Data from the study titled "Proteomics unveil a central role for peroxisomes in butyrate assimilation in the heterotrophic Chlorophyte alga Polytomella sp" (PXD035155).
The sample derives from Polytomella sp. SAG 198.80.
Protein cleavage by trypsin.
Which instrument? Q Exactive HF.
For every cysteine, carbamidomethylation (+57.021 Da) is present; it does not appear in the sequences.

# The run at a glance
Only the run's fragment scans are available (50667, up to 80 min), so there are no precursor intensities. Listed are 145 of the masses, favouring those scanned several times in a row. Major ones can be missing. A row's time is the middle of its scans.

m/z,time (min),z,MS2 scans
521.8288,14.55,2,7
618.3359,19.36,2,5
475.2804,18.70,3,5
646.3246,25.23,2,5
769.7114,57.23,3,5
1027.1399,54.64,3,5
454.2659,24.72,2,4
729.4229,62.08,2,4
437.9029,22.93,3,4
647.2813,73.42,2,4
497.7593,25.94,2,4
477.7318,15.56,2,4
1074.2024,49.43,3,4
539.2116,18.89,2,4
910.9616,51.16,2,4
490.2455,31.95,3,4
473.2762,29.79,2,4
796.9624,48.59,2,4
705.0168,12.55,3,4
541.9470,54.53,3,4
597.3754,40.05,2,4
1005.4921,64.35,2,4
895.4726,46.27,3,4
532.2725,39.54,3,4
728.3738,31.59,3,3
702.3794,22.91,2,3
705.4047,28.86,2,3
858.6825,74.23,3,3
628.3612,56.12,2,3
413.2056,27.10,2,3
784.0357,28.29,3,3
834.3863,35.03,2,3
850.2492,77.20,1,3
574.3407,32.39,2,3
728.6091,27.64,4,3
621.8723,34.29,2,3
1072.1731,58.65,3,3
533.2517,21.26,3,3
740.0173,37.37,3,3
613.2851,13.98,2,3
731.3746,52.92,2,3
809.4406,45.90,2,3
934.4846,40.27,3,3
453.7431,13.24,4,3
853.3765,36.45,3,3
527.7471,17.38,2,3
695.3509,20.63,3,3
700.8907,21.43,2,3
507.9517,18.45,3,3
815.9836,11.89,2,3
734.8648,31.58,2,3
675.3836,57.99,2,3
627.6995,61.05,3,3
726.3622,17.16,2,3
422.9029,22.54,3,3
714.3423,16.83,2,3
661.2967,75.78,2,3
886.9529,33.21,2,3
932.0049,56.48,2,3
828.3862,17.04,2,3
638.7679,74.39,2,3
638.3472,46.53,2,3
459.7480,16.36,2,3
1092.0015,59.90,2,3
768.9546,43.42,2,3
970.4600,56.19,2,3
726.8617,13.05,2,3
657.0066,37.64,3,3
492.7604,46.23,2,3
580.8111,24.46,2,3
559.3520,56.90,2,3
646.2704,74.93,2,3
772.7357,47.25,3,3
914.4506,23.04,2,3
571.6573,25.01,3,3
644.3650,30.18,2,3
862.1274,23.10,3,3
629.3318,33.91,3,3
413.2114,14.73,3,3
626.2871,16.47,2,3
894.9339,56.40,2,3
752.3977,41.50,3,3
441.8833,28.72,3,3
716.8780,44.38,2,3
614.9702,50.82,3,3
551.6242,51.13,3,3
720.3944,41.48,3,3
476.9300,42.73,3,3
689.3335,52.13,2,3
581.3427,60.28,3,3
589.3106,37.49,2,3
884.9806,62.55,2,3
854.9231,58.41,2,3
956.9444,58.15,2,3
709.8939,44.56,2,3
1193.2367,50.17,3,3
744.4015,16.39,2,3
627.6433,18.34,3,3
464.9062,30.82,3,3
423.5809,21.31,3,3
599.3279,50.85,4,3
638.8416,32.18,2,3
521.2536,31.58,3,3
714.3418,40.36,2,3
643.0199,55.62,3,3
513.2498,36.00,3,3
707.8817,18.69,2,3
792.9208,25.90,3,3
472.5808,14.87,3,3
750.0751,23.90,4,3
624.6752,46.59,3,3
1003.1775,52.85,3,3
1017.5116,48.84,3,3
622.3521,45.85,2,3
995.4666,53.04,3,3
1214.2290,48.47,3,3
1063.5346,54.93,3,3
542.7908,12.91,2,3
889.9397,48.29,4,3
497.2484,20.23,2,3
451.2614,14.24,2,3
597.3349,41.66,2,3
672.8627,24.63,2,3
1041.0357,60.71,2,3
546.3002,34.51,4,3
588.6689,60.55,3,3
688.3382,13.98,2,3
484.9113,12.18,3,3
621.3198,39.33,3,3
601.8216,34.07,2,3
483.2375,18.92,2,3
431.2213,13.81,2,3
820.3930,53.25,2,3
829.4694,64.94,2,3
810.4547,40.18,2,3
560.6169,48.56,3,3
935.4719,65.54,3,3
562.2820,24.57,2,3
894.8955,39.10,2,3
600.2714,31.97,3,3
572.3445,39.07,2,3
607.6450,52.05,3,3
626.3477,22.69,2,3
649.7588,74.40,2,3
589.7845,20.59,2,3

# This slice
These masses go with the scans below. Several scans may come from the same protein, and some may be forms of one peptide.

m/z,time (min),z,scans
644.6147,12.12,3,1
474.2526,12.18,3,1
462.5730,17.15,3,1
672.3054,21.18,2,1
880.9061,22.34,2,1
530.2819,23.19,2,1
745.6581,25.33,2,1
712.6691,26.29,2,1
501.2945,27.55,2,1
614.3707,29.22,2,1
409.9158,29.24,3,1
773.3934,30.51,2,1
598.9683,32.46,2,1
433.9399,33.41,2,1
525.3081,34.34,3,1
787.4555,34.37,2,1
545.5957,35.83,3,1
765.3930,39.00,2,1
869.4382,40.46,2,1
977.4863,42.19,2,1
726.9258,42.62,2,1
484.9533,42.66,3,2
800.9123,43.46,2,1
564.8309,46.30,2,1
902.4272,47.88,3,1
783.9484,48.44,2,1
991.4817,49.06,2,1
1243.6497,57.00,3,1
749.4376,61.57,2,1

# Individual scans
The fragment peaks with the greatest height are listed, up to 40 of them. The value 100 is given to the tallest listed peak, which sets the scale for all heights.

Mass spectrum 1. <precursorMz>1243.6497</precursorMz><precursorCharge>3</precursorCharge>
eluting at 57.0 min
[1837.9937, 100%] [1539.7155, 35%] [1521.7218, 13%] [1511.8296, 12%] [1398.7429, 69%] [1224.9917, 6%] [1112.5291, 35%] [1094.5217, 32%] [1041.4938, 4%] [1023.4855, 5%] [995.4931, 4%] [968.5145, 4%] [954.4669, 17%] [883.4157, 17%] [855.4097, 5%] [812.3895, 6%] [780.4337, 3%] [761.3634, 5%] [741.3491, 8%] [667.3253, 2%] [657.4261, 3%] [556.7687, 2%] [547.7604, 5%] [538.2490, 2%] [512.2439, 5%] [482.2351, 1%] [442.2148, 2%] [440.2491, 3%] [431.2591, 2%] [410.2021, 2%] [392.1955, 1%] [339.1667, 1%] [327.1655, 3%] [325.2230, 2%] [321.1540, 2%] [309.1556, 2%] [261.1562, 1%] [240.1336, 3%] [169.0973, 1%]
Annotated peaks:
y2 +NK 261.1562
y4 +AV 431.2591
y6 +LL 657.4261
y13 1398.7429
y14 +L 1511.8296
y17 +PTQ 1837.9937
b5 482.2351
b8 +TSA 741.3491
b9 +A 812.3895
b10 +A 883.4157
b10(2+) 442.2148
b11 +A 954.4669
b12 +S 1041.4938
b13 +A 1112.5291
b13(2+) 556.7687
b18 1539.7155
b12-H2O 1023.4855
b12-H2O(2+) 512.2439
b13-H2O 1094.5217
b13-H2O(2+) 547.7604
b18-H2O 1521.7218
b18-H2O(2+) 761.3634
int(AP) 169.0973
int(APA) 240.1336
int(PTQ-H2O) 309.1556
int(PTQ) 327.1655
int(IPTQ) 440.2491
Likeliest peptide: HASSVTSAAAASAPASTAPAAIPTQLPEDTIADLLAVNK, 90%
Protein: Pre-mRNA-processing factor 19 (PPAR00522_LOCUS7383, A0A7S0YHM9, Polytomella parva)

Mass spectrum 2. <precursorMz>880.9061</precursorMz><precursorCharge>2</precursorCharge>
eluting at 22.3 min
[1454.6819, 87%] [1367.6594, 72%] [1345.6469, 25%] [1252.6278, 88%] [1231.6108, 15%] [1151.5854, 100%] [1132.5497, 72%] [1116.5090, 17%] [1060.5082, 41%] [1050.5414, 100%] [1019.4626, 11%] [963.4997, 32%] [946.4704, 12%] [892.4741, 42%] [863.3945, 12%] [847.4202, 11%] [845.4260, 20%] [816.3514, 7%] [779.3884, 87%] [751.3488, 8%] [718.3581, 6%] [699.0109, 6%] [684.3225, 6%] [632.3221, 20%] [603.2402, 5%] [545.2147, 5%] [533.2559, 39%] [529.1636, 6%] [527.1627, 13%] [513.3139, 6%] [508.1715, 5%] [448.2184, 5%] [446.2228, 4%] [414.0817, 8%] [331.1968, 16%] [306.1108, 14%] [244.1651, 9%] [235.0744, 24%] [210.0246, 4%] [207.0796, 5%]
Annotated peaks:
y2 +PK 244.1651
y3 +S 331.1968
y4 +D 446.2228
y5 +S 533.2559
y6 +V 632.3221
y7 +F 779.3884
y8 +I 892.4741
y9 +A 963.4997
y10 +S 1050.5414
y11 +T 1151.5854
y12 +T 1252.6278
y13 +D 1367.6594
y14 +S 1454.6819
b2 +M(+15.99)S 235.0744
b3 +A 306.1108
b5 +SD 508.1715
y9-NH3 946.4704
b6-CH4SO 545.2147
a2 207.0796
Likeliest peptide: M(+15.99)SASDTTSAIFVSDSPK picked at isotope +1, 99%
Protein: Tryptophan--tRNA ligase, cytoplasmic (PPAR00522_LOCUS8637, A0A7S0YEQ1, Polytomella parva)

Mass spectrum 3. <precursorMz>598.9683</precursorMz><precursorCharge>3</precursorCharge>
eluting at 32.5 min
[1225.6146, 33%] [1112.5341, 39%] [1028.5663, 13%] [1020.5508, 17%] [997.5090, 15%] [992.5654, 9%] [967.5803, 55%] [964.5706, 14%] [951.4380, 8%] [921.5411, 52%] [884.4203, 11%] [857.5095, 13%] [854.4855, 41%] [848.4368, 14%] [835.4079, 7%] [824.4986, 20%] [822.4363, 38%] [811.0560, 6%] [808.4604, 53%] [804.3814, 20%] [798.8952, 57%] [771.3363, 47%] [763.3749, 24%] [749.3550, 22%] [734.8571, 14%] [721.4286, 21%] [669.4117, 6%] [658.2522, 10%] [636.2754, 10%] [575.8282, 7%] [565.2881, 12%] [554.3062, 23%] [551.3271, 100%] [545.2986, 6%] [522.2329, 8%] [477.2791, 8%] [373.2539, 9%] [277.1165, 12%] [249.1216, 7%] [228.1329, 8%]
Annotated peaks: nothing assigned
Likeliest peptide: unassigned

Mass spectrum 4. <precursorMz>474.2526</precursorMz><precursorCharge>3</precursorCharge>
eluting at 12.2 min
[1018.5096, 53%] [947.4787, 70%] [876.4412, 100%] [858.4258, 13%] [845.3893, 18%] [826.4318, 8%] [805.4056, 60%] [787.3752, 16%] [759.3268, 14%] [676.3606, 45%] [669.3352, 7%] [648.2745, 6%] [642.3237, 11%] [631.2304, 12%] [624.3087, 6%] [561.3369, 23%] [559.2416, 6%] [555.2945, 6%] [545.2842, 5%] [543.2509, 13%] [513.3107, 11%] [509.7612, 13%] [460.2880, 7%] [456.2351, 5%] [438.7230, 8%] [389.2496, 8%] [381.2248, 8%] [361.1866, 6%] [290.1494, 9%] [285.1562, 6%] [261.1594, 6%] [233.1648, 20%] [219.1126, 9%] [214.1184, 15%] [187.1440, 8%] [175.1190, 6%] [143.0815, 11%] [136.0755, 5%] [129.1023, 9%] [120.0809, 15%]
Annotated peaks:
y3 +NKK 389.2496
y4 +A 460.2880
y5 +T 561.3369
y6 +D 676.3606
y7 +E 805.4056
y8 +A 876.4412
y8(2+) 438.7230
y9 +A 947.4787
y10 +A 1018.5096
y10(2+) 509.7612
y11(2+) +A 545.2842
b2 +IF 261.1594
y1-H2O 129.1023
y8-H2O 858.4258
a2 233.1648
int(AA) 143.0815
int(AAA) 214.1184
int(FA) 219.1126
int(AAAA) 285.1562
int(FAA) 290.1494
int(FAAA) 361.1866
imm F 120.0809
Likeliest peptide: IFAAAAAEDTANKK, 99%
Protein: Pre-mRNA-processing factor 19 (PPAR00522_LOCUS7383, A0A7S0YHM9, Polytomella parva)

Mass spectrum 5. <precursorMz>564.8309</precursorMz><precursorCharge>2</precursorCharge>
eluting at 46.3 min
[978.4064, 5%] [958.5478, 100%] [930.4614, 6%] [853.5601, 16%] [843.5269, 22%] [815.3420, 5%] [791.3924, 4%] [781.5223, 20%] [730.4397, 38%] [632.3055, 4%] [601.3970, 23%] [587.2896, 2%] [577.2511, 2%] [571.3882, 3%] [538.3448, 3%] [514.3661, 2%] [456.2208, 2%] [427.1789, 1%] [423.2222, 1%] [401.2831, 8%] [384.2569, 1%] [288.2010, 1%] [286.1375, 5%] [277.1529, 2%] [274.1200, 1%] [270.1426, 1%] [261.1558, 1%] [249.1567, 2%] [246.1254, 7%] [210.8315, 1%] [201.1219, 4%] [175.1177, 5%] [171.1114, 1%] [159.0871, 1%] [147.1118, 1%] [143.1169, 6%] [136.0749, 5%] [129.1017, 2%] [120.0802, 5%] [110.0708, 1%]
Annotated peaks:
y1 +R 175.1177
y2 +I 288.2010
y3 +L 401.2831
y4 +I 514.3661
y5 +S 601.3970
y6 +E 730.4397
y7 +L 843.5269
y8 +D 958.5478
b2 +AV 171.1114
b3 +D 286.1375
y3-NH3 384.2569
a2 143.1169
int(SI) 201.1219
Likeliest peptide: AVDLESILIR, 99%
Protein: Intraflagellar transport protein 122 homolog (PPAR00522_LOCUS17044, A0A7S0VDQ0, Polytomella parva)

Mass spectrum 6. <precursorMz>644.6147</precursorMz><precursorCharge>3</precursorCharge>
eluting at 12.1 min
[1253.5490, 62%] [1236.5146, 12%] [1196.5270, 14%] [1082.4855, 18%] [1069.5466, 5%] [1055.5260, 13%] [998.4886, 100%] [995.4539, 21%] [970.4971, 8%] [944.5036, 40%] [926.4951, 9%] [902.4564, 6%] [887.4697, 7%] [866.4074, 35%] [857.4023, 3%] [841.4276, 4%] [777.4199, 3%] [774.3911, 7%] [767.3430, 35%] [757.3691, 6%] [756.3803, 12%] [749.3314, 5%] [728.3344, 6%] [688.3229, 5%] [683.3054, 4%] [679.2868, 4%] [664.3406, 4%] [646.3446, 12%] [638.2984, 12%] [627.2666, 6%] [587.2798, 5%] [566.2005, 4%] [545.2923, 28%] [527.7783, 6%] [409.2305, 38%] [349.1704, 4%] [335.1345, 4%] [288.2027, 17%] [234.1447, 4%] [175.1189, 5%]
Annotated peaks:
y1 +R 175.1189
y3 +PH 409.2305
y5 +ND 638.2984
y6 +E 767.3430
y7 +V 866.4074
y8 +E 995.4539
y9 +S 1082.4855
y10 +N 1196.5270
y11 +G 1253.5490
b5 566.2005
b6 +I 679.2868
y6-H2O 749.3314
y11-NH3 1236.5146
int(GYN) 335.1345
Likeliest peptide: ACGYNIGNSEVENDPHR, 99%
Protein: Large ribosomal subunit protein uL29m (PPAR00522_LOCUS17029, A0A7S0VDR6, Polytomella parva)
Probable second peptide in the scan: VNQGLQTPVDSK [z=2] - y2 234.1447, y3 349.1704, y5 545.2923, y6 646.3446, y9 944.5036

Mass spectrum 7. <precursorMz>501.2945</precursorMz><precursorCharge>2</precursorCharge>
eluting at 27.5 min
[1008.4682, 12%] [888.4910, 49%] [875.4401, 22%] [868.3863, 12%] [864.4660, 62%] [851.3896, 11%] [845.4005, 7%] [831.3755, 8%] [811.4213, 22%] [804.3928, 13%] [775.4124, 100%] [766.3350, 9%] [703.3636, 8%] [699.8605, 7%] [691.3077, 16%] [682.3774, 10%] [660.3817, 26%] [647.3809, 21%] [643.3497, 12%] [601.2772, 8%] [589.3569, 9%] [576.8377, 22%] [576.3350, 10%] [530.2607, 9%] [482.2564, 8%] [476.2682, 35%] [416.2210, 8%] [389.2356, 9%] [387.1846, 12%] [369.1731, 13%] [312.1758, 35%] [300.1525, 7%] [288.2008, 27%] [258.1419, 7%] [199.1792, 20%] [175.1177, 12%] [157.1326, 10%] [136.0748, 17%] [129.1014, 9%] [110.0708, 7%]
Annotated peaks:
y3 +LEK 389.2356
y4 +S 476.2682
y5 +I 589.3569
y6 +A 660.3817
y7 +D 775.4124
y8 +L 888.4910
y1-H2O 129.1014
y2-H2O 258.1419
y6-NH3 643.3497
a2 199.1792
int(LDA) 300.1525
int(DAIS) 387.1846
Likeliest peptide: ILDAISLEK, 99%
Protein: Tetrahydrofolate dehydrogenase/cyclohydrolase (A6XGU7, Polytomella parva)

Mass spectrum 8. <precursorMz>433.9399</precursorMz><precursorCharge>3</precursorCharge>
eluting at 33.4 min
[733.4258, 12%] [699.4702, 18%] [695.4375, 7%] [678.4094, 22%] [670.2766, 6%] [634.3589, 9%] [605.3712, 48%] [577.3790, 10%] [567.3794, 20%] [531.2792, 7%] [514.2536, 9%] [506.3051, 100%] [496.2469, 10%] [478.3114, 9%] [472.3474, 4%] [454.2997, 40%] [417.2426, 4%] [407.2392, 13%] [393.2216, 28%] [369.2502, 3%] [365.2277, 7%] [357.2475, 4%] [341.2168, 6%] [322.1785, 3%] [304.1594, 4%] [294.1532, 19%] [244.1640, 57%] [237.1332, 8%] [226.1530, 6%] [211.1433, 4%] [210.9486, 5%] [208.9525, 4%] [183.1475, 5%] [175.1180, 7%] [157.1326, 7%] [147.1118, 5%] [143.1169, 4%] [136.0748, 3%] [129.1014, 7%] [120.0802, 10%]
Annotated peaks:
y1 +K 147.1118
y2 +P 244.1640
y3 +L 357.2475
y4 +P 454.2997
y5 +L 567.3794
y6 +Q 695.4375
b2 +VH 237.1332
b3 +G 294.1532
b4 +V 393.2216
b5 +L 506.3051
b6 +V 605.3712
b7 +Q 733.4258
y1-H2O 129.1014
y2-H2O 226.1530
y6-NH3 678.4094
a4 365.2277
a5 478.3114
a6 577.3790
int(LP-CO) 183.1475
int(LP) 211.1433
int(LVQ) 341.2168
int(HGVL) 407.2392
Likeliest peptide: VHGVLVQLPLPK, 99%
Protein: Tetrahydrofolate dehydrogenase/cyclohydrolase (A6XGU7, Polytomella parva)

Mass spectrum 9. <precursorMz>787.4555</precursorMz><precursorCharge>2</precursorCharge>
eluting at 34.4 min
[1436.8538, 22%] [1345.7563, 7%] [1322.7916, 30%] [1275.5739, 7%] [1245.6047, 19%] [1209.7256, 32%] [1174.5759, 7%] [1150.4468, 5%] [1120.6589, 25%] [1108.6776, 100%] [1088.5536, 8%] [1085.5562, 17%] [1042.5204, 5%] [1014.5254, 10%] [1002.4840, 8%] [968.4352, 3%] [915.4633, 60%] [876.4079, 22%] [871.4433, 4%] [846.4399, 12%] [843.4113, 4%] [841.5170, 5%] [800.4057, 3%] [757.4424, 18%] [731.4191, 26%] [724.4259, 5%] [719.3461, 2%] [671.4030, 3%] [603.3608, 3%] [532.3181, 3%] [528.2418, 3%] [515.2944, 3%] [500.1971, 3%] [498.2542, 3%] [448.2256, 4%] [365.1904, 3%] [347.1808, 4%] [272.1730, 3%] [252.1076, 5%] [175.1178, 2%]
Annotated peaks:
y1 +R 175.1178
y8 841.5170
y11 +PGL 1108.6776
y12 +T 1209.7256
y14 +NL 1436.8538
b2 +HN 252.1076
b3 +L 365.1904
b3-H2O 347.1808
b4-H2O 448.2256
Likeliest peptide: HNLTPGLAVVLVGQR, 90%
Protein: Tetrahydrofolate dehydrogenase/cyclohydrolase (A6XGU7, Polytomella parva)

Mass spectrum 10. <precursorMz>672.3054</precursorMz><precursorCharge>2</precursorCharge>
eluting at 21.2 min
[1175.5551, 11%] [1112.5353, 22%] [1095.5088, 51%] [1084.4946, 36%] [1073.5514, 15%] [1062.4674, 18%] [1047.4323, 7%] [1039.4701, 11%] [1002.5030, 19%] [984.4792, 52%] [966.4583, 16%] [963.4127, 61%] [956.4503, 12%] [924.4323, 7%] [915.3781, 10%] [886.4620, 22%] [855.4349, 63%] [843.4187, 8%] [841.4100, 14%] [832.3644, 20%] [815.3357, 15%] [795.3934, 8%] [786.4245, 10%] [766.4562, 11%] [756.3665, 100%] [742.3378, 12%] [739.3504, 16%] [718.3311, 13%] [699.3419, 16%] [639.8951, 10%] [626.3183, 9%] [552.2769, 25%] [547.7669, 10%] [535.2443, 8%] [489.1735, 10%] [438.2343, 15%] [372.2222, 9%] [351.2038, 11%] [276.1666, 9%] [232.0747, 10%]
Annotated peaks:
y3 +FGK 351.2038
y4 +S 438.2343
y5 +N 552.2769
y6 +F 699.3419
y7 +G 756.3665
y8 +V 855.4349
y9 +E 984.4792
y10 +Q 1112.5353
b2 +AC 232.0747
b4 +QE 489.1735
y9-H2O 966.4583
y10-NH3 1095.5088
y10-H2O(2+) 547.7669
Likeliest peptide: ACQEVGFNSFGK, 99%
Protein: Tetrahydrofolate dehydrogenase/cyclohydrolase (A6XGU7, Polytomella parva)

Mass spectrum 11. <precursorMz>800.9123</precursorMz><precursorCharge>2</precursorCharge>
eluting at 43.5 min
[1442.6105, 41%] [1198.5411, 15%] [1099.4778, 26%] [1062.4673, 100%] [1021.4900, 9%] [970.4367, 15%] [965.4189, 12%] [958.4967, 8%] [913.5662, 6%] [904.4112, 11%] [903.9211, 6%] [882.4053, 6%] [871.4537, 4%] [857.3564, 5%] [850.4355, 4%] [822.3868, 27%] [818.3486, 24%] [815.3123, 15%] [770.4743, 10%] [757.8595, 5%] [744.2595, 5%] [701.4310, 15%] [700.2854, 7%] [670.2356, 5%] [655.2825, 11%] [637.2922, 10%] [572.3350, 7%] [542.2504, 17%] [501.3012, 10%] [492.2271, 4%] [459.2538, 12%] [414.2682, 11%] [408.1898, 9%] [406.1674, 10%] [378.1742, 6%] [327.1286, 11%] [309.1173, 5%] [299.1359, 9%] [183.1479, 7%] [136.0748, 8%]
Annotated peaks:
y4 414.2682
y5 +S 501.3012
y7 +SL 701.4310
y9 +IV 913.5662
b5-H2O 670.2356
b7-H2O 882.4053
Likeliest peptide: QEWDEIVSLSPVAK, 90%
Protein: Pre-mRNA-processing factor 19 (PPAR00522_LOCUS7383, A0A7S0YHM9, Polytomella parva)

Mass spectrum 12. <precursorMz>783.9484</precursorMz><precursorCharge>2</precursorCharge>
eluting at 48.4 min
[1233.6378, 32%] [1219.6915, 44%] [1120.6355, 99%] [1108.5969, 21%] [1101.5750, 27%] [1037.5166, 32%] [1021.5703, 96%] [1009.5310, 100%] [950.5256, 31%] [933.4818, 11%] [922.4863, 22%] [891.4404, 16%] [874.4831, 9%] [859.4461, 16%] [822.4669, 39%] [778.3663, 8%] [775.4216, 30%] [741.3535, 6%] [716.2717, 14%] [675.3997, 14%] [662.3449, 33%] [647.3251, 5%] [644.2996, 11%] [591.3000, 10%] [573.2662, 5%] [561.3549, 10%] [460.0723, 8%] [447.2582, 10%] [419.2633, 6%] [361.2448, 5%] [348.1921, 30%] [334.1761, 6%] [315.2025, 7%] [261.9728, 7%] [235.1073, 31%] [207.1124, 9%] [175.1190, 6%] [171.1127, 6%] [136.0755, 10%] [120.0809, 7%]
Annotated peaks:
y3 +ITK 361.2448
y5 +SL 561.3549
y6 +N 675.3997
y7 +F 822.4669
y8 +Q 950.5256
y9 +A 1021.5703
y10 +V 1120.6355
y11 +V 1219.6915
b2 +YA 235.1073
b3 +I 348.1921
b4 +V 447.2582
b8-H2O 874.4831
a2 207.1124
a4 419.2633
p-NH3(2+) 775.4216
int(VA) 171.1127
imm F 120.0809
imm Y 136.0755
Likeliest peptide: YAIVVAQFNSLITK, 99%
Protein: 6,7-dimethyl-8-ribityllumazine synthase (PPAR00522_LOCUS1237, A0A7S0UNH1, Polytomella parva)

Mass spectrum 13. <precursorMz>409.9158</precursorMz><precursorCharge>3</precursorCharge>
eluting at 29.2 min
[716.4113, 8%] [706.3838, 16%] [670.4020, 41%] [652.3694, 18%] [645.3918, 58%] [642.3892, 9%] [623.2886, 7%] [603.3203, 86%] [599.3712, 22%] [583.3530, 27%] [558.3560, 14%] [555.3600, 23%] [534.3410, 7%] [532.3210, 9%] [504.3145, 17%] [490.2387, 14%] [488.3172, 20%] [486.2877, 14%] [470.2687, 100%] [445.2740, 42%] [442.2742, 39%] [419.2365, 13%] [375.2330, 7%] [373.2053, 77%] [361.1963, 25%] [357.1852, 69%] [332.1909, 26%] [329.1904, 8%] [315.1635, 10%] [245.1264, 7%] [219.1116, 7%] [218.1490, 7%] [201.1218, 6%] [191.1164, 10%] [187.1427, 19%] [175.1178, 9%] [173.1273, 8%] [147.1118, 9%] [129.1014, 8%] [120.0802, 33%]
Annotated peaks:
y1 +K 147.1118
y2 +A 218.1490
y3 +N 332.1909
y4 +I 445.2740
y5 +I 558.3560
y6 +S 645.3918
b3 +RAE 357.1852
b4 +L 470.2687
b5 +L 583.3530
y1-H2O 129.1014
y2-NH3 201.1218
y3-NH3 315.1635
b6-H2O 652.3694
a3 329.1904
a4 442.2742
a5 555.3600
Likeliest peptide: RAELLSIINAK, 99%
Protein: Large ribosomal subunit protein uL29m (PPAR00522_LOCUS17029, A0A7S0VDR6, Polytomella parva)

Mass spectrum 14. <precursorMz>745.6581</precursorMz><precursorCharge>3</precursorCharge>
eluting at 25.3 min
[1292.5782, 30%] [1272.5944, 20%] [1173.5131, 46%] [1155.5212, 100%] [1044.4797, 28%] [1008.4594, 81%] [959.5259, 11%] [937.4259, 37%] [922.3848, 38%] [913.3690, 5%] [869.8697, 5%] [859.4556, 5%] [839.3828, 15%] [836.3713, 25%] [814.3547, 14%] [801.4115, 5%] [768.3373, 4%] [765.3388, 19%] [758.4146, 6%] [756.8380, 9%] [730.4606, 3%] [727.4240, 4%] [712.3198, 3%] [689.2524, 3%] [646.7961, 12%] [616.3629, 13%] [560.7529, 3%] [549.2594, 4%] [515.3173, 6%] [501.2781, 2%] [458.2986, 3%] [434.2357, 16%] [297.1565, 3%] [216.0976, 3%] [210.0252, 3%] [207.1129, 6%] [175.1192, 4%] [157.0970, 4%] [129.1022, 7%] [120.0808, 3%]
Annotated peaks:
y1 +R 175.1192
y4 +GTT 434.2357
y5 +D 549.2594
y7 +SE 765.3388
y8 +A 836.3713
y9 +T 937.4259
y10 +A 1008.4594
y11 +F 1155.5212
y12 +H 1292.5782
y12(2+) 646.7961
y14(2+) +GY 756.8380
y15(2+) +N(+0.98) 814.3547
y17(2+) +SE 922.3848
b2 +GV 157.0970
y16-H2O(2+) 869.8697
y17-H2O(2+) 913.3690
a2 129.1022
imm F 120.0808
Likeliest peptide: GVSFSEN(+0.98)GYHFATASEDGTTR picked at isotope +1, 90%
Protein: Pre-mRNA-processing factor 19 (PPAR00522_LOCUS7383, A0A7S0YHM9, Polytomella parva)

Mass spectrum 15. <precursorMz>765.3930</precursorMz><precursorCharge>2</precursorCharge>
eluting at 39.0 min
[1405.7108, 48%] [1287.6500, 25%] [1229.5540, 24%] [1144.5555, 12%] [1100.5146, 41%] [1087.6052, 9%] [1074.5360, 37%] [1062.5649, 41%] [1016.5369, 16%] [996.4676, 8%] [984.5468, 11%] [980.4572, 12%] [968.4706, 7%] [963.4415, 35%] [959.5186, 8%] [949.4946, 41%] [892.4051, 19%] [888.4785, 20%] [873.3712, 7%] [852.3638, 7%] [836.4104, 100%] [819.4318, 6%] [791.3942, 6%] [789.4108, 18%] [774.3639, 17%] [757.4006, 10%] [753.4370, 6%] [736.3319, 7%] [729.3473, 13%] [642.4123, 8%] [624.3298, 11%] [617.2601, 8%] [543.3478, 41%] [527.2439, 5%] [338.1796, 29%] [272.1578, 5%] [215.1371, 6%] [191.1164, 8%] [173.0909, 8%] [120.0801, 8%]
Annotated peaks:
y5 543.3478
y6 +V 642.4123
y12 1287.6500
y7-NH3 753.4370
a2 215.1371
a3 272.1578
Likeliest peptide: ELGMDDVQVPVLSK, 60%
Protein: C2 domain-containing protein (PPAR00522_LOCUS21331, A0A7S0YQC7, Polytomella parva), if the peptide is right

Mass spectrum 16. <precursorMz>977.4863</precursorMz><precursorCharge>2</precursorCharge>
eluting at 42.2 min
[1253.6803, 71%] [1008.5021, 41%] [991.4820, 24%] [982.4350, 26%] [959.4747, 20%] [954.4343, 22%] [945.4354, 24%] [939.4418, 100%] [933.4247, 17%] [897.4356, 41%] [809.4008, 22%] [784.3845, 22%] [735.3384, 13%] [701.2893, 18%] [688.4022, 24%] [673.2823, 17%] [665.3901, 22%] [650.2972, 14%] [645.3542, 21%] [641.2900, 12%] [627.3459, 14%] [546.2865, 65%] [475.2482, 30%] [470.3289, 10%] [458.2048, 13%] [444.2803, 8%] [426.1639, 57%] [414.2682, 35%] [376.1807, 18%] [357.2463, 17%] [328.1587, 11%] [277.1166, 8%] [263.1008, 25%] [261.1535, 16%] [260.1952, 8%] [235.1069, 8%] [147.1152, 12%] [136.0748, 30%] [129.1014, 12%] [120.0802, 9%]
Annotated peaks:
y1 +K 147.1152
y2 +L 260.1952
y3 +P 357.2463
y4 +L 470.3289
y11 1253.6803
y11(2+) 627.3459
b4 458.2048
b6 +NE 701.2893
y1-H2O 129.1014
Likeliest peptide: CPVTNEPLSEEDLLPLK, 85%
Protein: Pre-mRNA-processing factor 19 (PPAR00522_LOCUS7383, A0A7S0YHM9, Polytomella parva)

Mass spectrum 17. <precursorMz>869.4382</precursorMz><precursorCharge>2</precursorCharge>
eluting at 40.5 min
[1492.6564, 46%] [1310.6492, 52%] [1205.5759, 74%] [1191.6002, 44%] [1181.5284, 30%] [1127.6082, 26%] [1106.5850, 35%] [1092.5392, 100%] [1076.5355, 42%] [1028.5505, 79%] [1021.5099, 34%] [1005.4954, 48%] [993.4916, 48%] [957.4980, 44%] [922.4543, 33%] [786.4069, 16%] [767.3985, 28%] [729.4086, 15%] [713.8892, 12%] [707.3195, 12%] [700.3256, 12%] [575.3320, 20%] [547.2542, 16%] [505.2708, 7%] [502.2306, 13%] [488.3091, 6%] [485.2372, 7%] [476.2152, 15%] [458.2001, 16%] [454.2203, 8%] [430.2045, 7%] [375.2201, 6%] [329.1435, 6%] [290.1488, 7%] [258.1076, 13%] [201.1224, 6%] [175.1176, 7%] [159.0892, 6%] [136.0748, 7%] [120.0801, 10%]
Annotated peaks:
y3 +VEK 375.2201
y4 +L 488.3091
y5 +S 575.3320
y8 +EM(+15.99)A 922.4543
y9 +V 1021.5099
y10 +A 1092.5392
b3 +GAE 258.1076
b5 +FA 476.2152
b6 +A 547.2542
y7-CH4SO 729.4086
b5-H2O 458.2001
int(FAA) 290.1488
imm F 120.0801
Likeliest peptide: GAEFAAVAVEM(+15.99)ASLVEK, 99%
Protein: 6,7-dimethyl-8-ribityllumazine synthase (PPAR00522_LOCUS1237, A0A7S0UNH1, Polytomella parva)

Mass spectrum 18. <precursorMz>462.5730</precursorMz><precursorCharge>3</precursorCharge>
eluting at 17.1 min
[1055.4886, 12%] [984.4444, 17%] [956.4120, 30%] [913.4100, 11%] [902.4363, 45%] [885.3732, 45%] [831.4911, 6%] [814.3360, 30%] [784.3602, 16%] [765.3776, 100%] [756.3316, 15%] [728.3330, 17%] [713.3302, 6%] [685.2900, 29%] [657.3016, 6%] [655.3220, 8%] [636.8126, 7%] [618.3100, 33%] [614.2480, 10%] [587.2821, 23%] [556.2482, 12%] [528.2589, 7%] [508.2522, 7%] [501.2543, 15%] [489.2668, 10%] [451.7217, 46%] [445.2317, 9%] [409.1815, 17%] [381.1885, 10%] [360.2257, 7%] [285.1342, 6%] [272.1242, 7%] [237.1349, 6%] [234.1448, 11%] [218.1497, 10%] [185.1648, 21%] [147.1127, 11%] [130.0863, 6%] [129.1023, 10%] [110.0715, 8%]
Annotated peaks:
y1 +K 147.1127
y2 +A 218.1497
y4 +AA 360.2257
y5 +E 489.2668
y6 +E 618.3100
y7 +F 765.3776
y8 +H 902.4363
y8(2+) 451.7217
y9(2+) +V 501.2543
y11(2+) +GD 587.2821
y12(2+) +V 636.8126
y1-H2O 129.1023
y1-NH3 130.0863
a2 185.1648
int(VH) 237.1349
int(VGD) 272.1242
int(HF) 285.1342
int(GDVH) 409.1815
imm H 110.0715
Likeliest peptide: LVGDVHFEEAAAK, 99%
Protein: Tetrahydrofolate dehydrogenase/cyclohydrolase (A6XGU7, Polytomella parva)

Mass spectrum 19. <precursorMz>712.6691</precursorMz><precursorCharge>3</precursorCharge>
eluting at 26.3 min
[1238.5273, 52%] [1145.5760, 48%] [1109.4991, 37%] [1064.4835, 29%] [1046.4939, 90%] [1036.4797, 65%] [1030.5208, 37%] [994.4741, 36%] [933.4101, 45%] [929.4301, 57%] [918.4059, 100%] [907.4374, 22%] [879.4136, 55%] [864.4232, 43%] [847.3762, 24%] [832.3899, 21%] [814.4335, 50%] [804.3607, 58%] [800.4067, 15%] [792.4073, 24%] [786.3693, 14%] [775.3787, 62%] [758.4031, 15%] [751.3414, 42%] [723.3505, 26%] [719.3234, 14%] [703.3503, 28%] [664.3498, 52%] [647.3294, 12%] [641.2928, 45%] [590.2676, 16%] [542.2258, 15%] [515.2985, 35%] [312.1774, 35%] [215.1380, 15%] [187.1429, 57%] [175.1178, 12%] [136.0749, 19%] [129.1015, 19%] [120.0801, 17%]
Annotated peaks:
y5 590.2676
y6 +E 719.3234
y7 +Q 847.3762
y8 +A 918.4059
y9 +K 1046.4939
y10 +V 1145.5760
y14(2+) 832.3899
y16(3+) +EE 641.2928
b2 +TI 215.1380
y1-H2O 129.1015
a2 187.1429
Likeliest peptide: TIEELM(+15.99)EEVKAQENEEAK, 90%
Protein: Mitochondrial ribosomal protein S6 (PPAR00522_LOCUS8703, A0A7S0YER5, Polytomella parva)

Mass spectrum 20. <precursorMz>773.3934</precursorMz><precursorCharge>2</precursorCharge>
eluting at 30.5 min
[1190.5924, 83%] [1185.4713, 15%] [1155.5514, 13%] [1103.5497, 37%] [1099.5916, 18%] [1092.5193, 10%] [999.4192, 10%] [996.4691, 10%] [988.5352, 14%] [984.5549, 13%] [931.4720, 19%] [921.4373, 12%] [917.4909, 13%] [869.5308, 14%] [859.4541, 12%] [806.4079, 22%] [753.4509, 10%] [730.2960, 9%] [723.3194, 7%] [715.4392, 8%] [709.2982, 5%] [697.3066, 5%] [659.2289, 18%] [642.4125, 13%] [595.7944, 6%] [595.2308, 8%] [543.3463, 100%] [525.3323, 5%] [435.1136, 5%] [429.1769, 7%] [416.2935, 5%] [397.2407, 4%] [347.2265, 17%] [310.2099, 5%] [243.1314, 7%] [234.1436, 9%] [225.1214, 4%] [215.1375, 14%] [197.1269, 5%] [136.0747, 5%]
Annotated peaks:
y2 +SK 234.1436
y3 +L 347.2265
y5 +PV 543.3463
y6 +V 642.4125
y8 +VQ 869.5308
y9 +D 984.5549
y10 +D 1099.5916
b2 +EL 243.1314
y5-H2O 525.3323
y7-NH3 753.4509
b2-H2O 225.1214
b4-H2O 429.1769
b6-H2O 659.2289
a2 215.1375
int(VP) 197.1269
int(PVL) 310.2099
int(PVLS) 397.2407
int(GM(+15.99)DD) 435.1136
Likeliest peptide: ELGM(+15.99)DDVQVPVLSK, 99%
Protein: C2 domain-containing protein (PPAR00522_LOCUS21331, A0A7S0YQC7, Polytomella parva)

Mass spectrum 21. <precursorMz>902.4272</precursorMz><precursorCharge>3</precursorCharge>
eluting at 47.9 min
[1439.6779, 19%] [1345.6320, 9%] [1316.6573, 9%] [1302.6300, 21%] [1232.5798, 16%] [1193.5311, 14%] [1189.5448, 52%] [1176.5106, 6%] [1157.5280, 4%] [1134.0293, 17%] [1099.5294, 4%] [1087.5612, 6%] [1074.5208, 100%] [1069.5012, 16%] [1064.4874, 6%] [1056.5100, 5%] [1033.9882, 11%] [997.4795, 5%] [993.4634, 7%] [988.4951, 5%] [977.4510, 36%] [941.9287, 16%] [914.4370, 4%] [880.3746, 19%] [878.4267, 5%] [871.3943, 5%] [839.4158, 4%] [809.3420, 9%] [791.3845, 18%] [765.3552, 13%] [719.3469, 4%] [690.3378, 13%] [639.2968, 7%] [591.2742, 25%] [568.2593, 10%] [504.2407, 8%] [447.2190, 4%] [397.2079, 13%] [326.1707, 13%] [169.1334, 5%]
Annotated peaks:
y5 447.2190
y6 +G 504.2407
y7 +S 591.2742
y8 +V 690.3378
y9 +T 791.3845
y11 +PW 1074.5208
y12 +D 1189.5448
y13 +I 1302.6300
y14 +H 1439.6779
y18(2+) 941.9287
y20(2+) +IA 1033.9882
y21(2+) +A 1069.5012
y22(2+) +E 1134.0293
b5 568.2593
b6 +A 639.2968
y11-H2O 1056.5100
int(EPV) 326.1707
int(PVEA) 397.2079
Likeliest peptide: (+42.01)-AEPVEAIAGEEQHIDPWTVSGGADGK, 99%
Protein: Tryptophan--tRNA ligase, cytoplasmic (PPAR00522_LOCUS8637, A0A7S0YEQ1, Polytomella parva)

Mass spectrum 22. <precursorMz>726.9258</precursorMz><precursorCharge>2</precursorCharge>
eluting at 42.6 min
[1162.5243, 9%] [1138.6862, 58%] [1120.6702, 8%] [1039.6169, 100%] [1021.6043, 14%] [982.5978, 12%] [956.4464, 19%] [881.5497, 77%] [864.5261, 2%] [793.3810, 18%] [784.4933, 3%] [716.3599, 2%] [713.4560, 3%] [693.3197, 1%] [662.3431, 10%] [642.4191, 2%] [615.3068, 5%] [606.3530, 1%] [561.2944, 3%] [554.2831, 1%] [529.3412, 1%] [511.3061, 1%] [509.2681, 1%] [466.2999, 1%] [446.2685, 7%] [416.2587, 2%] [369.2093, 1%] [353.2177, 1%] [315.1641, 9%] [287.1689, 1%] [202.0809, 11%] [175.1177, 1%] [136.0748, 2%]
Annotated peaks:
y1 +R 175.1177
y3 +LQ 416.2587
y4 +L 529.3412
y5 +L 642.4191
y6 +A 713.4560
y7 +A 784.4933
y8 +P 881.5497
y9 +T 982.5978
y10 +G 1039.6169
y11 +V 1138.6862
b2 +SN 202.0809
b3 +I 315.1641
y8-NH3 864.5261
y10-H2O 1021.6043
y10-H2O(2+) 511.3061
y11-H2O 1120.6702
a3 287.1689
int(PAAL) 353.2177
int(PAALL) 466.2999
Likeliest peptide: SNIVGTPAALLLQR, 99%
Protein: Tetrahydrofolate dehydrogenase/cyclohydrolase (A6XGU7, Polytomella parva)

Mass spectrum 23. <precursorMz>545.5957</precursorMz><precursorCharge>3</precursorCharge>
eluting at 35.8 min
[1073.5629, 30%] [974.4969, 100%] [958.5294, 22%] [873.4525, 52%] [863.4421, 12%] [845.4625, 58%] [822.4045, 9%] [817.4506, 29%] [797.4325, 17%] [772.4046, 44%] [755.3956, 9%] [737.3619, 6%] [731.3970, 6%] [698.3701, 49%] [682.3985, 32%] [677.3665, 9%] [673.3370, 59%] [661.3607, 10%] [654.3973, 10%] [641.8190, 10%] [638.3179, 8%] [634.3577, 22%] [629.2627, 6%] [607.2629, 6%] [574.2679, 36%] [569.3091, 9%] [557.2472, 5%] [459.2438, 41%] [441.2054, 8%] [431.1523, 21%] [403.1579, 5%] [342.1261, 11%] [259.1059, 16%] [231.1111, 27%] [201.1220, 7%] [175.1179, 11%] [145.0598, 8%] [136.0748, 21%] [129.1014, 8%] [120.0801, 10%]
Annotated peaks:
y1 +R 175.1179
y3 +HF 459.2438
y4 +D 574.2679
y5 +V 673.3370
y6 +V 772.4046
y7 +T 873.4525
y8 +T 974.4969
y9 +V 1073.5629
y4-NH3 557.2472
int(VT) 201.1220
int(PDE) 342.1261
imm F 120.0801
imm Y 136.0748
Likeliest peptide: YGPDEVTTVVDHFR, 99%
Protein: RCK N-terminal domain-containing protein (PPAR00522_LOCUS7322, A0A7S0UW91, Polytomella parva)

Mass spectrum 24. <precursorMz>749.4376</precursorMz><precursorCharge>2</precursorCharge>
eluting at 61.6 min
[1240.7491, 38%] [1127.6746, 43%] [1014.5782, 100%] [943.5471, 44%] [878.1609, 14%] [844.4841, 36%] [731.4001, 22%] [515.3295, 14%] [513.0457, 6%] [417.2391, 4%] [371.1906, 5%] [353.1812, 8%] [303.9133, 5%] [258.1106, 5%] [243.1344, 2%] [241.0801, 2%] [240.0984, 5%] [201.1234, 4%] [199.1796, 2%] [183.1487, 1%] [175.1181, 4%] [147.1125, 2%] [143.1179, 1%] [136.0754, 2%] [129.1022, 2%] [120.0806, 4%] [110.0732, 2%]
Annotated peaks:
y1 +R 175.1181
y4 +LVQ 515.3295
y6 +TD 731.4001
y7 +L 844.4841
y8 +V 943.5471
y9 +A 1014.5782
y10 +I 1127.6746
y11 +L 1240.7491
b2 +QE 258.1106
b3 +L 371.1906
b2-H2O 240.0984
b2-NH3 241.0801
b3-H2O 353.1812
int(EL) 243.1344
Likeliest peptide: QELIAVLTDLVQR, 99%
Protein: Tryptophan--tRNA ligase, cytoplasmic (PPAR00522_LOCUS8637, A0A7S0YEQ1, Polytomella parva)

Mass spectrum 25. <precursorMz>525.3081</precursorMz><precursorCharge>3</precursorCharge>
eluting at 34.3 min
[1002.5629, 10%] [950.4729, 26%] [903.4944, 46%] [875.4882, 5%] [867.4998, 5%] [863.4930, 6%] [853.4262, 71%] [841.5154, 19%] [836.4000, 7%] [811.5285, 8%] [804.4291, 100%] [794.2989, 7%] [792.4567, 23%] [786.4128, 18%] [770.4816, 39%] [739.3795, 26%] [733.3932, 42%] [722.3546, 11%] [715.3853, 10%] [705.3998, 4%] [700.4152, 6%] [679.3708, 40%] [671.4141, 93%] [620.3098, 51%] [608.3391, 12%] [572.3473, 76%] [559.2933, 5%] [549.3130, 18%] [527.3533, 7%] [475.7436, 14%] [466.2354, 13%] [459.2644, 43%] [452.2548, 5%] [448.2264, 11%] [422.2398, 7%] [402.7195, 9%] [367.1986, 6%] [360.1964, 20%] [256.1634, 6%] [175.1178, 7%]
Annotated peaks:
y1 +R 175.1178
y3 +GQ 360.1964
y4 +V 459.2644
y5 +L 572.3473
y6 +V 671.4141
y7 +V 770.4816
y8 +A 841.5154
b4 466.2354
b6 +PG 620.3098
b7 +L 733.3932
b7(2+) 367.1986
b8 +A 804.4291
b8(2+) 402.7195
b9 +V 903.4944
b9(2+) 452.2548
b10 +V 1002.5629
b4-H2O 448.2264
b7-H2O 715.3853
b8-H2O 786.4128
a7 705.3998
Likeliest peptide: HNLTPGLAVVLVGQR, 99%
Protein: Tetrahydrofolate dehydrogenase/cyclohydrolase (A6XGU7, Polytomella parva)

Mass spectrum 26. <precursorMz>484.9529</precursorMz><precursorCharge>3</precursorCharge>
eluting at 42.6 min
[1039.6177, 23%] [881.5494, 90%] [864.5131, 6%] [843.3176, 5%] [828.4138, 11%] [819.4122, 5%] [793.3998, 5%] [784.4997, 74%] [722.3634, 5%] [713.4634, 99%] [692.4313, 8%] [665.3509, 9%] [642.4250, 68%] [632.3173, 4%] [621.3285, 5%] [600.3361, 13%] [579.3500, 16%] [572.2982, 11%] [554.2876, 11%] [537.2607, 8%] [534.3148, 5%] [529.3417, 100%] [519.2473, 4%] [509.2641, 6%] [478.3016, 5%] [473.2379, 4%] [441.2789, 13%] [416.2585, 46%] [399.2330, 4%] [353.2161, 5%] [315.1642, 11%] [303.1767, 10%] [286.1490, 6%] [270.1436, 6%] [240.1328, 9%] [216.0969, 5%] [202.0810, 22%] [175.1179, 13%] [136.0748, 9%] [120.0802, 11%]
Same neutral mass as scan 22, in a different charge state and at about the same time. Recurring here: scan 22's y1, y3, y4, y5, y6, y7, y8 and y10.
Annotated peaks:
y1 +R 175.1179
y2 +Q 303.1767
y3 +L 416.2585
y4 +L 529.3417
y5 +L 642.4250
y6 +A 713.4634
y7 +A 784.4997
y8 +P 881.5494
y8(2+) 441.2789
y10 +GT 1039.6177
b2 +SN 202.0810
b3 +I 315.1642
b6 +VGT 572.2982
y2-NH3 286.1490
y3-NH3 399.2330
b6-H2O 554.2876
int(PAA) 240.1328
int(TPA) 270.1436
int(PAAL) 353.2161
Likeliest peptide: SNIVGTPAALLLQR, 99%
Protein: Tetrahydrofolate dehydrogenase/cyclohydrolase (A6XGU7, Polytomella parva)

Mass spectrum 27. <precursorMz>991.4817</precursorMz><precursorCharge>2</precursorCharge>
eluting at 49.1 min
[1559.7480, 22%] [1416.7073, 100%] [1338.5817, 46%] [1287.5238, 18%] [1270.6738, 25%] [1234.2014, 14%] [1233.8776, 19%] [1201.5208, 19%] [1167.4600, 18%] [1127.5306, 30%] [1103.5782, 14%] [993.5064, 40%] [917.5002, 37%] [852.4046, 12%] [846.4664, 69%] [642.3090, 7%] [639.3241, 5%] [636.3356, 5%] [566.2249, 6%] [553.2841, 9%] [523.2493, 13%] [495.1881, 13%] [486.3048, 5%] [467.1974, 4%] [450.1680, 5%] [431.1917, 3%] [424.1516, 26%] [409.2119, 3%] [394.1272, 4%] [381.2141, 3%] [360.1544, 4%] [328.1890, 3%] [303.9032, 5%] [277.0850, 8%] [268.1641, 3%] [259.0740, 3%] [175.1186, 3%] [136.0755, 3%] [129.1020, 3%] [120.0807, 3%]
Annotated peaks:
y4 523.2493
y5 +I 636.3356
y7 +PL 846.4664
y8 +A 917.5002
b2 +M(+15.99)E 277.0850
b3 +F 424.1516
b4 +A 495.1881
b5 +A 566.2249
y1-H2O 129.1020
b2-H2O 259.0740
b3-CH4SO 360.1544
b4-CH4SO 431.1917
int(VAP) 268.1641
imm F 120.0807
Likeliest peptide: M(+15.99)EFAAPTDSVAPLINDFK, 99%
Protein: Mitochondrial ribosomal protein S6 (PPAR00522_LOCUS8703, A0A7S0YER5, Polytomella parva)

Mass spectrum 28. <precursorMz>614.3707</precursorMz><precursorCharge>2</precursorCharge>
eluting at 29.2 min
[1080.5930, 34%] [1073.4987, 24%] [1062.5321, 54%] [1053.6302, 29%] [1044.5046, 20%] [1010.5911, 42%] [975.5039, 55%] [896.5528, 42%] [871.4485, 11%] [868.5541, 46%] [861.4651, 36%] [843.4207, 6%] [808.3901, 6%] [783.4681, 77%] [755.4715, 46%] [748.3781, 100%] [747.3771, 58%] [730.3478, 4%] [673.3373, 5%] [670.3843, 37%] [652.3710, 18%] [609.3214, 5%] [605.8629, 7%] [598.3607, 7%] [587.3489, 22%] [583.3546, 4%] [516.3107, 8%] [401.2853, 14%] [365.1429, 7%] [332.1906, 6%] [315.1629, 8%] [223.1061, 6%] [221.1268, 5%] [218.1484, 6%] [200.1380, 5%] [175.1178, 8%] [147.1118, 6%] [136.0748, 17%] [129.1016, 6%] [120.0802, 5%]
Same neutral mass as scan 13, at another charge and at about the same time. Recurring here: that scan's b5, y1, y2 and y3.
Annotated peaks:
y1 +K 147.1118
y2 +A 218.1484
y3 +N 332.1906
b5 583.3546
b6 +S 670.3843
b7 +I 783.4681
b8 +I 896.5528
b9 +N 1010.5911
y1-H2O 129.1016
y2-H2O 200.1380
y3-NH3 315.1629
y10-H2O 1053.6302
b6-H2O 652.3710
a7 755.4715
a8 868.5541
p-NH3(2+) 605.8629
Likeliest peptide: RAELLSIINAK, 99%
Protein: Large ribosomal subunit protein uL29m (PPAR00522_LOCUS17029, A0A7S0VDR6, Polytomella parva)

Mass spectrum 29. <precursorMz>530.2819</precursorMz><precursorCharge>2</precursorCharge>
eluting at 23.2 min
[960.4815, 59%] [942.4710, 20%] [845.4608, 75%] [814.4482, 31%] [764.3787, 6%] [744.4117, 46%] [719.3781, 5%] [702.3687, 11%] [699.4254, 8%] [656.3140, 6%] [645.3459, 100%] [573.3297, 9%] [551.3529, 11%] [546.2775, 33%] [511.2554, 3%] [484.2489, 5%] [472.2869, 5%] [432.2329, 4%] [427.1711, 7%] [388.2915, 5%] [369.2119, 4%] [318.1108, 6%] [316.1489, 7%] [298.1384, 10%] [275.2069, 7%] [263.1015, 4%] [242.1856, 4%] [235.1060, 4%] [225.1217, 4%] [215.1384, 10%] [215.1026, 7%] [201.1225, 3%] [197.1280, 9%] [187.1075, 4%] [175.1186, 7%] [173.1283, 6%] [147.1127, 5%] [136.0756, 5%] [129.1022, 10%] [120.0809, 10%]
Annotated peaks:
y1 +R 175.1186
y3 +WA 432.2329
y4 +N 546.2775
y5 +V 645.3459
y6 +V 744.4117
y7 +T 845.4608
y8 +D 960.4815
b2 +VD 215.1026
b3 +T 316.1489
y8-H2O 942.4710
b3-H2O 298.1384
a2 187.1075
int(TV-CO) 173.1283
int(TV) 201.1225
Likeliest peptide: VDTVVNWAR, 99%
Protein: NADH:ubiquinone oxidoreductase-like 20kDa subunit domain-containing protein (PPAR00522_LOCUS14610, A0A7S0V8A9, Polytomella parva)

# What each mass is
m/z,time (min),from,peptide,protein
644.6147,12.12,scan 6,ACGYNIGNSEVENDPHR,Large ribosomal subunit protein uL29m (A0A7S0VDR6)
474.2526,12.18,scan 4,IFAAAAAEDTANKK,Pre-mRNA-processing factor 19 (A0A7S0YHM9)
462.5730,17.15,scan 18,LVGDVHFEEAAAK,Tetrahydrofolate dehydrogenase/cyclohydrolase (A6XGU7)
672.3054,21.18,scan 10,ACQEVGFNSFGK,Tetrahydrofolate dehydrogenase/cyclohydrolase (A6XGU7)
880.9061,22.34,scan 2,M(+15.99)SASDTTSAIFVSDSPK picked at isotope +1,"Tryptophan--tRNA ligase, cytoplasmic (A0A7S0YEQ1)"
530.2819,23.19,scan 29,VDTVVNWAR,NADH:ubiquinone oxidoreductase-like 20kDa subunit domain-containing protein (A0A7S0V8A9)
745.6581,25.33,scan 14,GVSFSEN(+0.98)GYHFATASEDGTTR picked at isotope +1,Pre-mRNA-processing factor 19 (A0A7S0YHM9)
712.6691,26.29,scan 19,TIEELM(+15.99)EEVKAQENEEAK,Mitochondrial ribosomal protein S6 (A0A7S0YER5)
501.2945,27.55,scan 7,ILDAISLEK,Tetrahydrofolate dehydrogenase/cyclohydrolase (A6XGU7)
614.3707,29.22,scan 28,RAELLSIINAK,Large ribosomal subunit protein uL29m (A0A7S0VDR6)
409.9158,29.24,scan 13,RAELLSIINAK,Large ribosomal subunit protein uL29m (A0A7S0VDR6)
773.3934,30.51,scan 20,ELGM(+15.99)DDVQVPVLSK,C2 domain-containing protein (A0A7S0YQC7)
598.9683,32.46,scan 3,not assigned,-
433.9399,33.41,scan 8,VHGVLVQLPLPK,Tetrahydrofolate dehydrogenase/cyclohydrolase (A6XGU7)
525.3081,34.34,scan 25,HNLTPGLAVVLVGQR,Tetrahydrofolate dehydrogenase/cyclohydrolase (A6XGU7)
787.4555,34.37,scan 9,HNLTPGLAVVLVGQR,Tetrahydrofolate dehydrogenase/cyclohydrolase (A6XGU7)
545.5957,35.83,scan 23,YGPDEVTTVVDHFR,RCK N-terminal domain-containing protein (A0A7S0UW91)
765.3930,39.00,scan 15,ELGMDDVQVPVLSK (uncertain),"C2 domain-containing protein (A0A7S0YQC7), if the peptide is right"
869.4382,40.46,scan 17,GAEFAAVAVEM(+15.99)ASLVEK,"6,7-dimethyl-8-ribityllumazine synthase (A0A7S0UNH1)"
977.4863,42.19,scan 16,CPVTNEPLSEEDLLPLK,Pre-mRNA-processing factor 19 (A0A7S0YHM9)
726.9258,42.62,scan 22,SNIVGTPAALLLQR,Tetrahydrofolate dehydrogenase/cyclohydrolase (A6XGU7)
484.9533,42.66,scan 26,SNIVGTPAALLLQR,Tetrahydrofolate dehydrogenase/cyclohydrolase (A6XGU7)
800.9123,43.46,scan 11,QEWDEIVSLSPVAK,Pre-mRNA-processing factor 19 (A0A7S0YHM9)
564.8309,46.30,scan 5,AVDLESILIR,Intraflagellar transport protein 122 homolog (A0A7S0VDQ0)
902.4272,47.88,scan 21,(+42.01)-AEPVEAIAGEEQHIDPWTVSGGADGK,"Tryptophan--tRNA ligase, cytoplasmic (A0A7S0YEQ1)"
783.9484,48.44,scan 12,YAIVVAQFNSLITK,"6,7-dimethyl-8-ribityllumazine synthase (A0A7S0UNH1)"
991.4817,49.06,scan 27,M(+15.99)EFAAPTDSVAPLINDFK,Mitochondrial ribosomal protein S6 (A0A7S0YER5)
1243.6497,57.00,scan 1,HASSVTSAAAASAPASTAPAAIPTQLPEDTIADLLAVNK,Pre-mRNA-processing factor 19 (A0A7S0YHM9)
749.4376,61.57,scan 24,QELIAVLTDLVQR,"Tryptophan--tRNA ligase, cytoplasmic (A0A7S0YEQ1)"

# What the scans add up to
- Scans 1, 4, 11, 14 and 16: 5 peptides of Pre-mRNA-processing factor 19 (PPAR00522_LOCUS7383, A0A7S0YHM9, Polytomella parva). These scans cover residues 38-54, 135-173, 398-418, 465-478 and 503-516 of its 524 residues.
- Scans 2, 21 and 24: 3 peptides of Tryptophan--tRNA ligase, cytoplasmic (PPAR00522_LOCUS8637, A0A7S0YEQ1, Polytomella parva). These scans cover residues 2-27, 278-294 and 360-372 of its 398 residues.
- Scans 6, 13 and 28: 2 peptides of Large ribosomal subunit protein uL29m (PPAR00522_LOCUS17029, A0A7S0VDR6, Polytomella parva). These scans cover residues 121-137 and 167-177 of its 177 residues.
- Scans 7, 8, 9, 10, 18, 22, 25 and 26: 6 peptides of Tetrahydrofolate dehydrogenase/cyclohydrolase (A6XGU7, Polytomella parva). These scans cover residues 53-67, 80-91, 115-126, 133-141, 193-206 and 271-283 of its 316 residues.
- Scans 12 and 17: 2 peptides of 6,7-dimethyl-8-ribityllumazine synthase (PPAR00522_LOCUS1237, A0A7S0UNH1, Polytomella parva). These scans cover residues 79-92 and 200-216 of its 220 residues.
- Scans 19 and 27: 2 peptides of Mitochondrial ribosomal protein S6 (PPAR00522_LOCUS8703, A0A7S0YER5, Polytomella parva). These scans cover residues 66-83 and 102-119 of its 124 residues.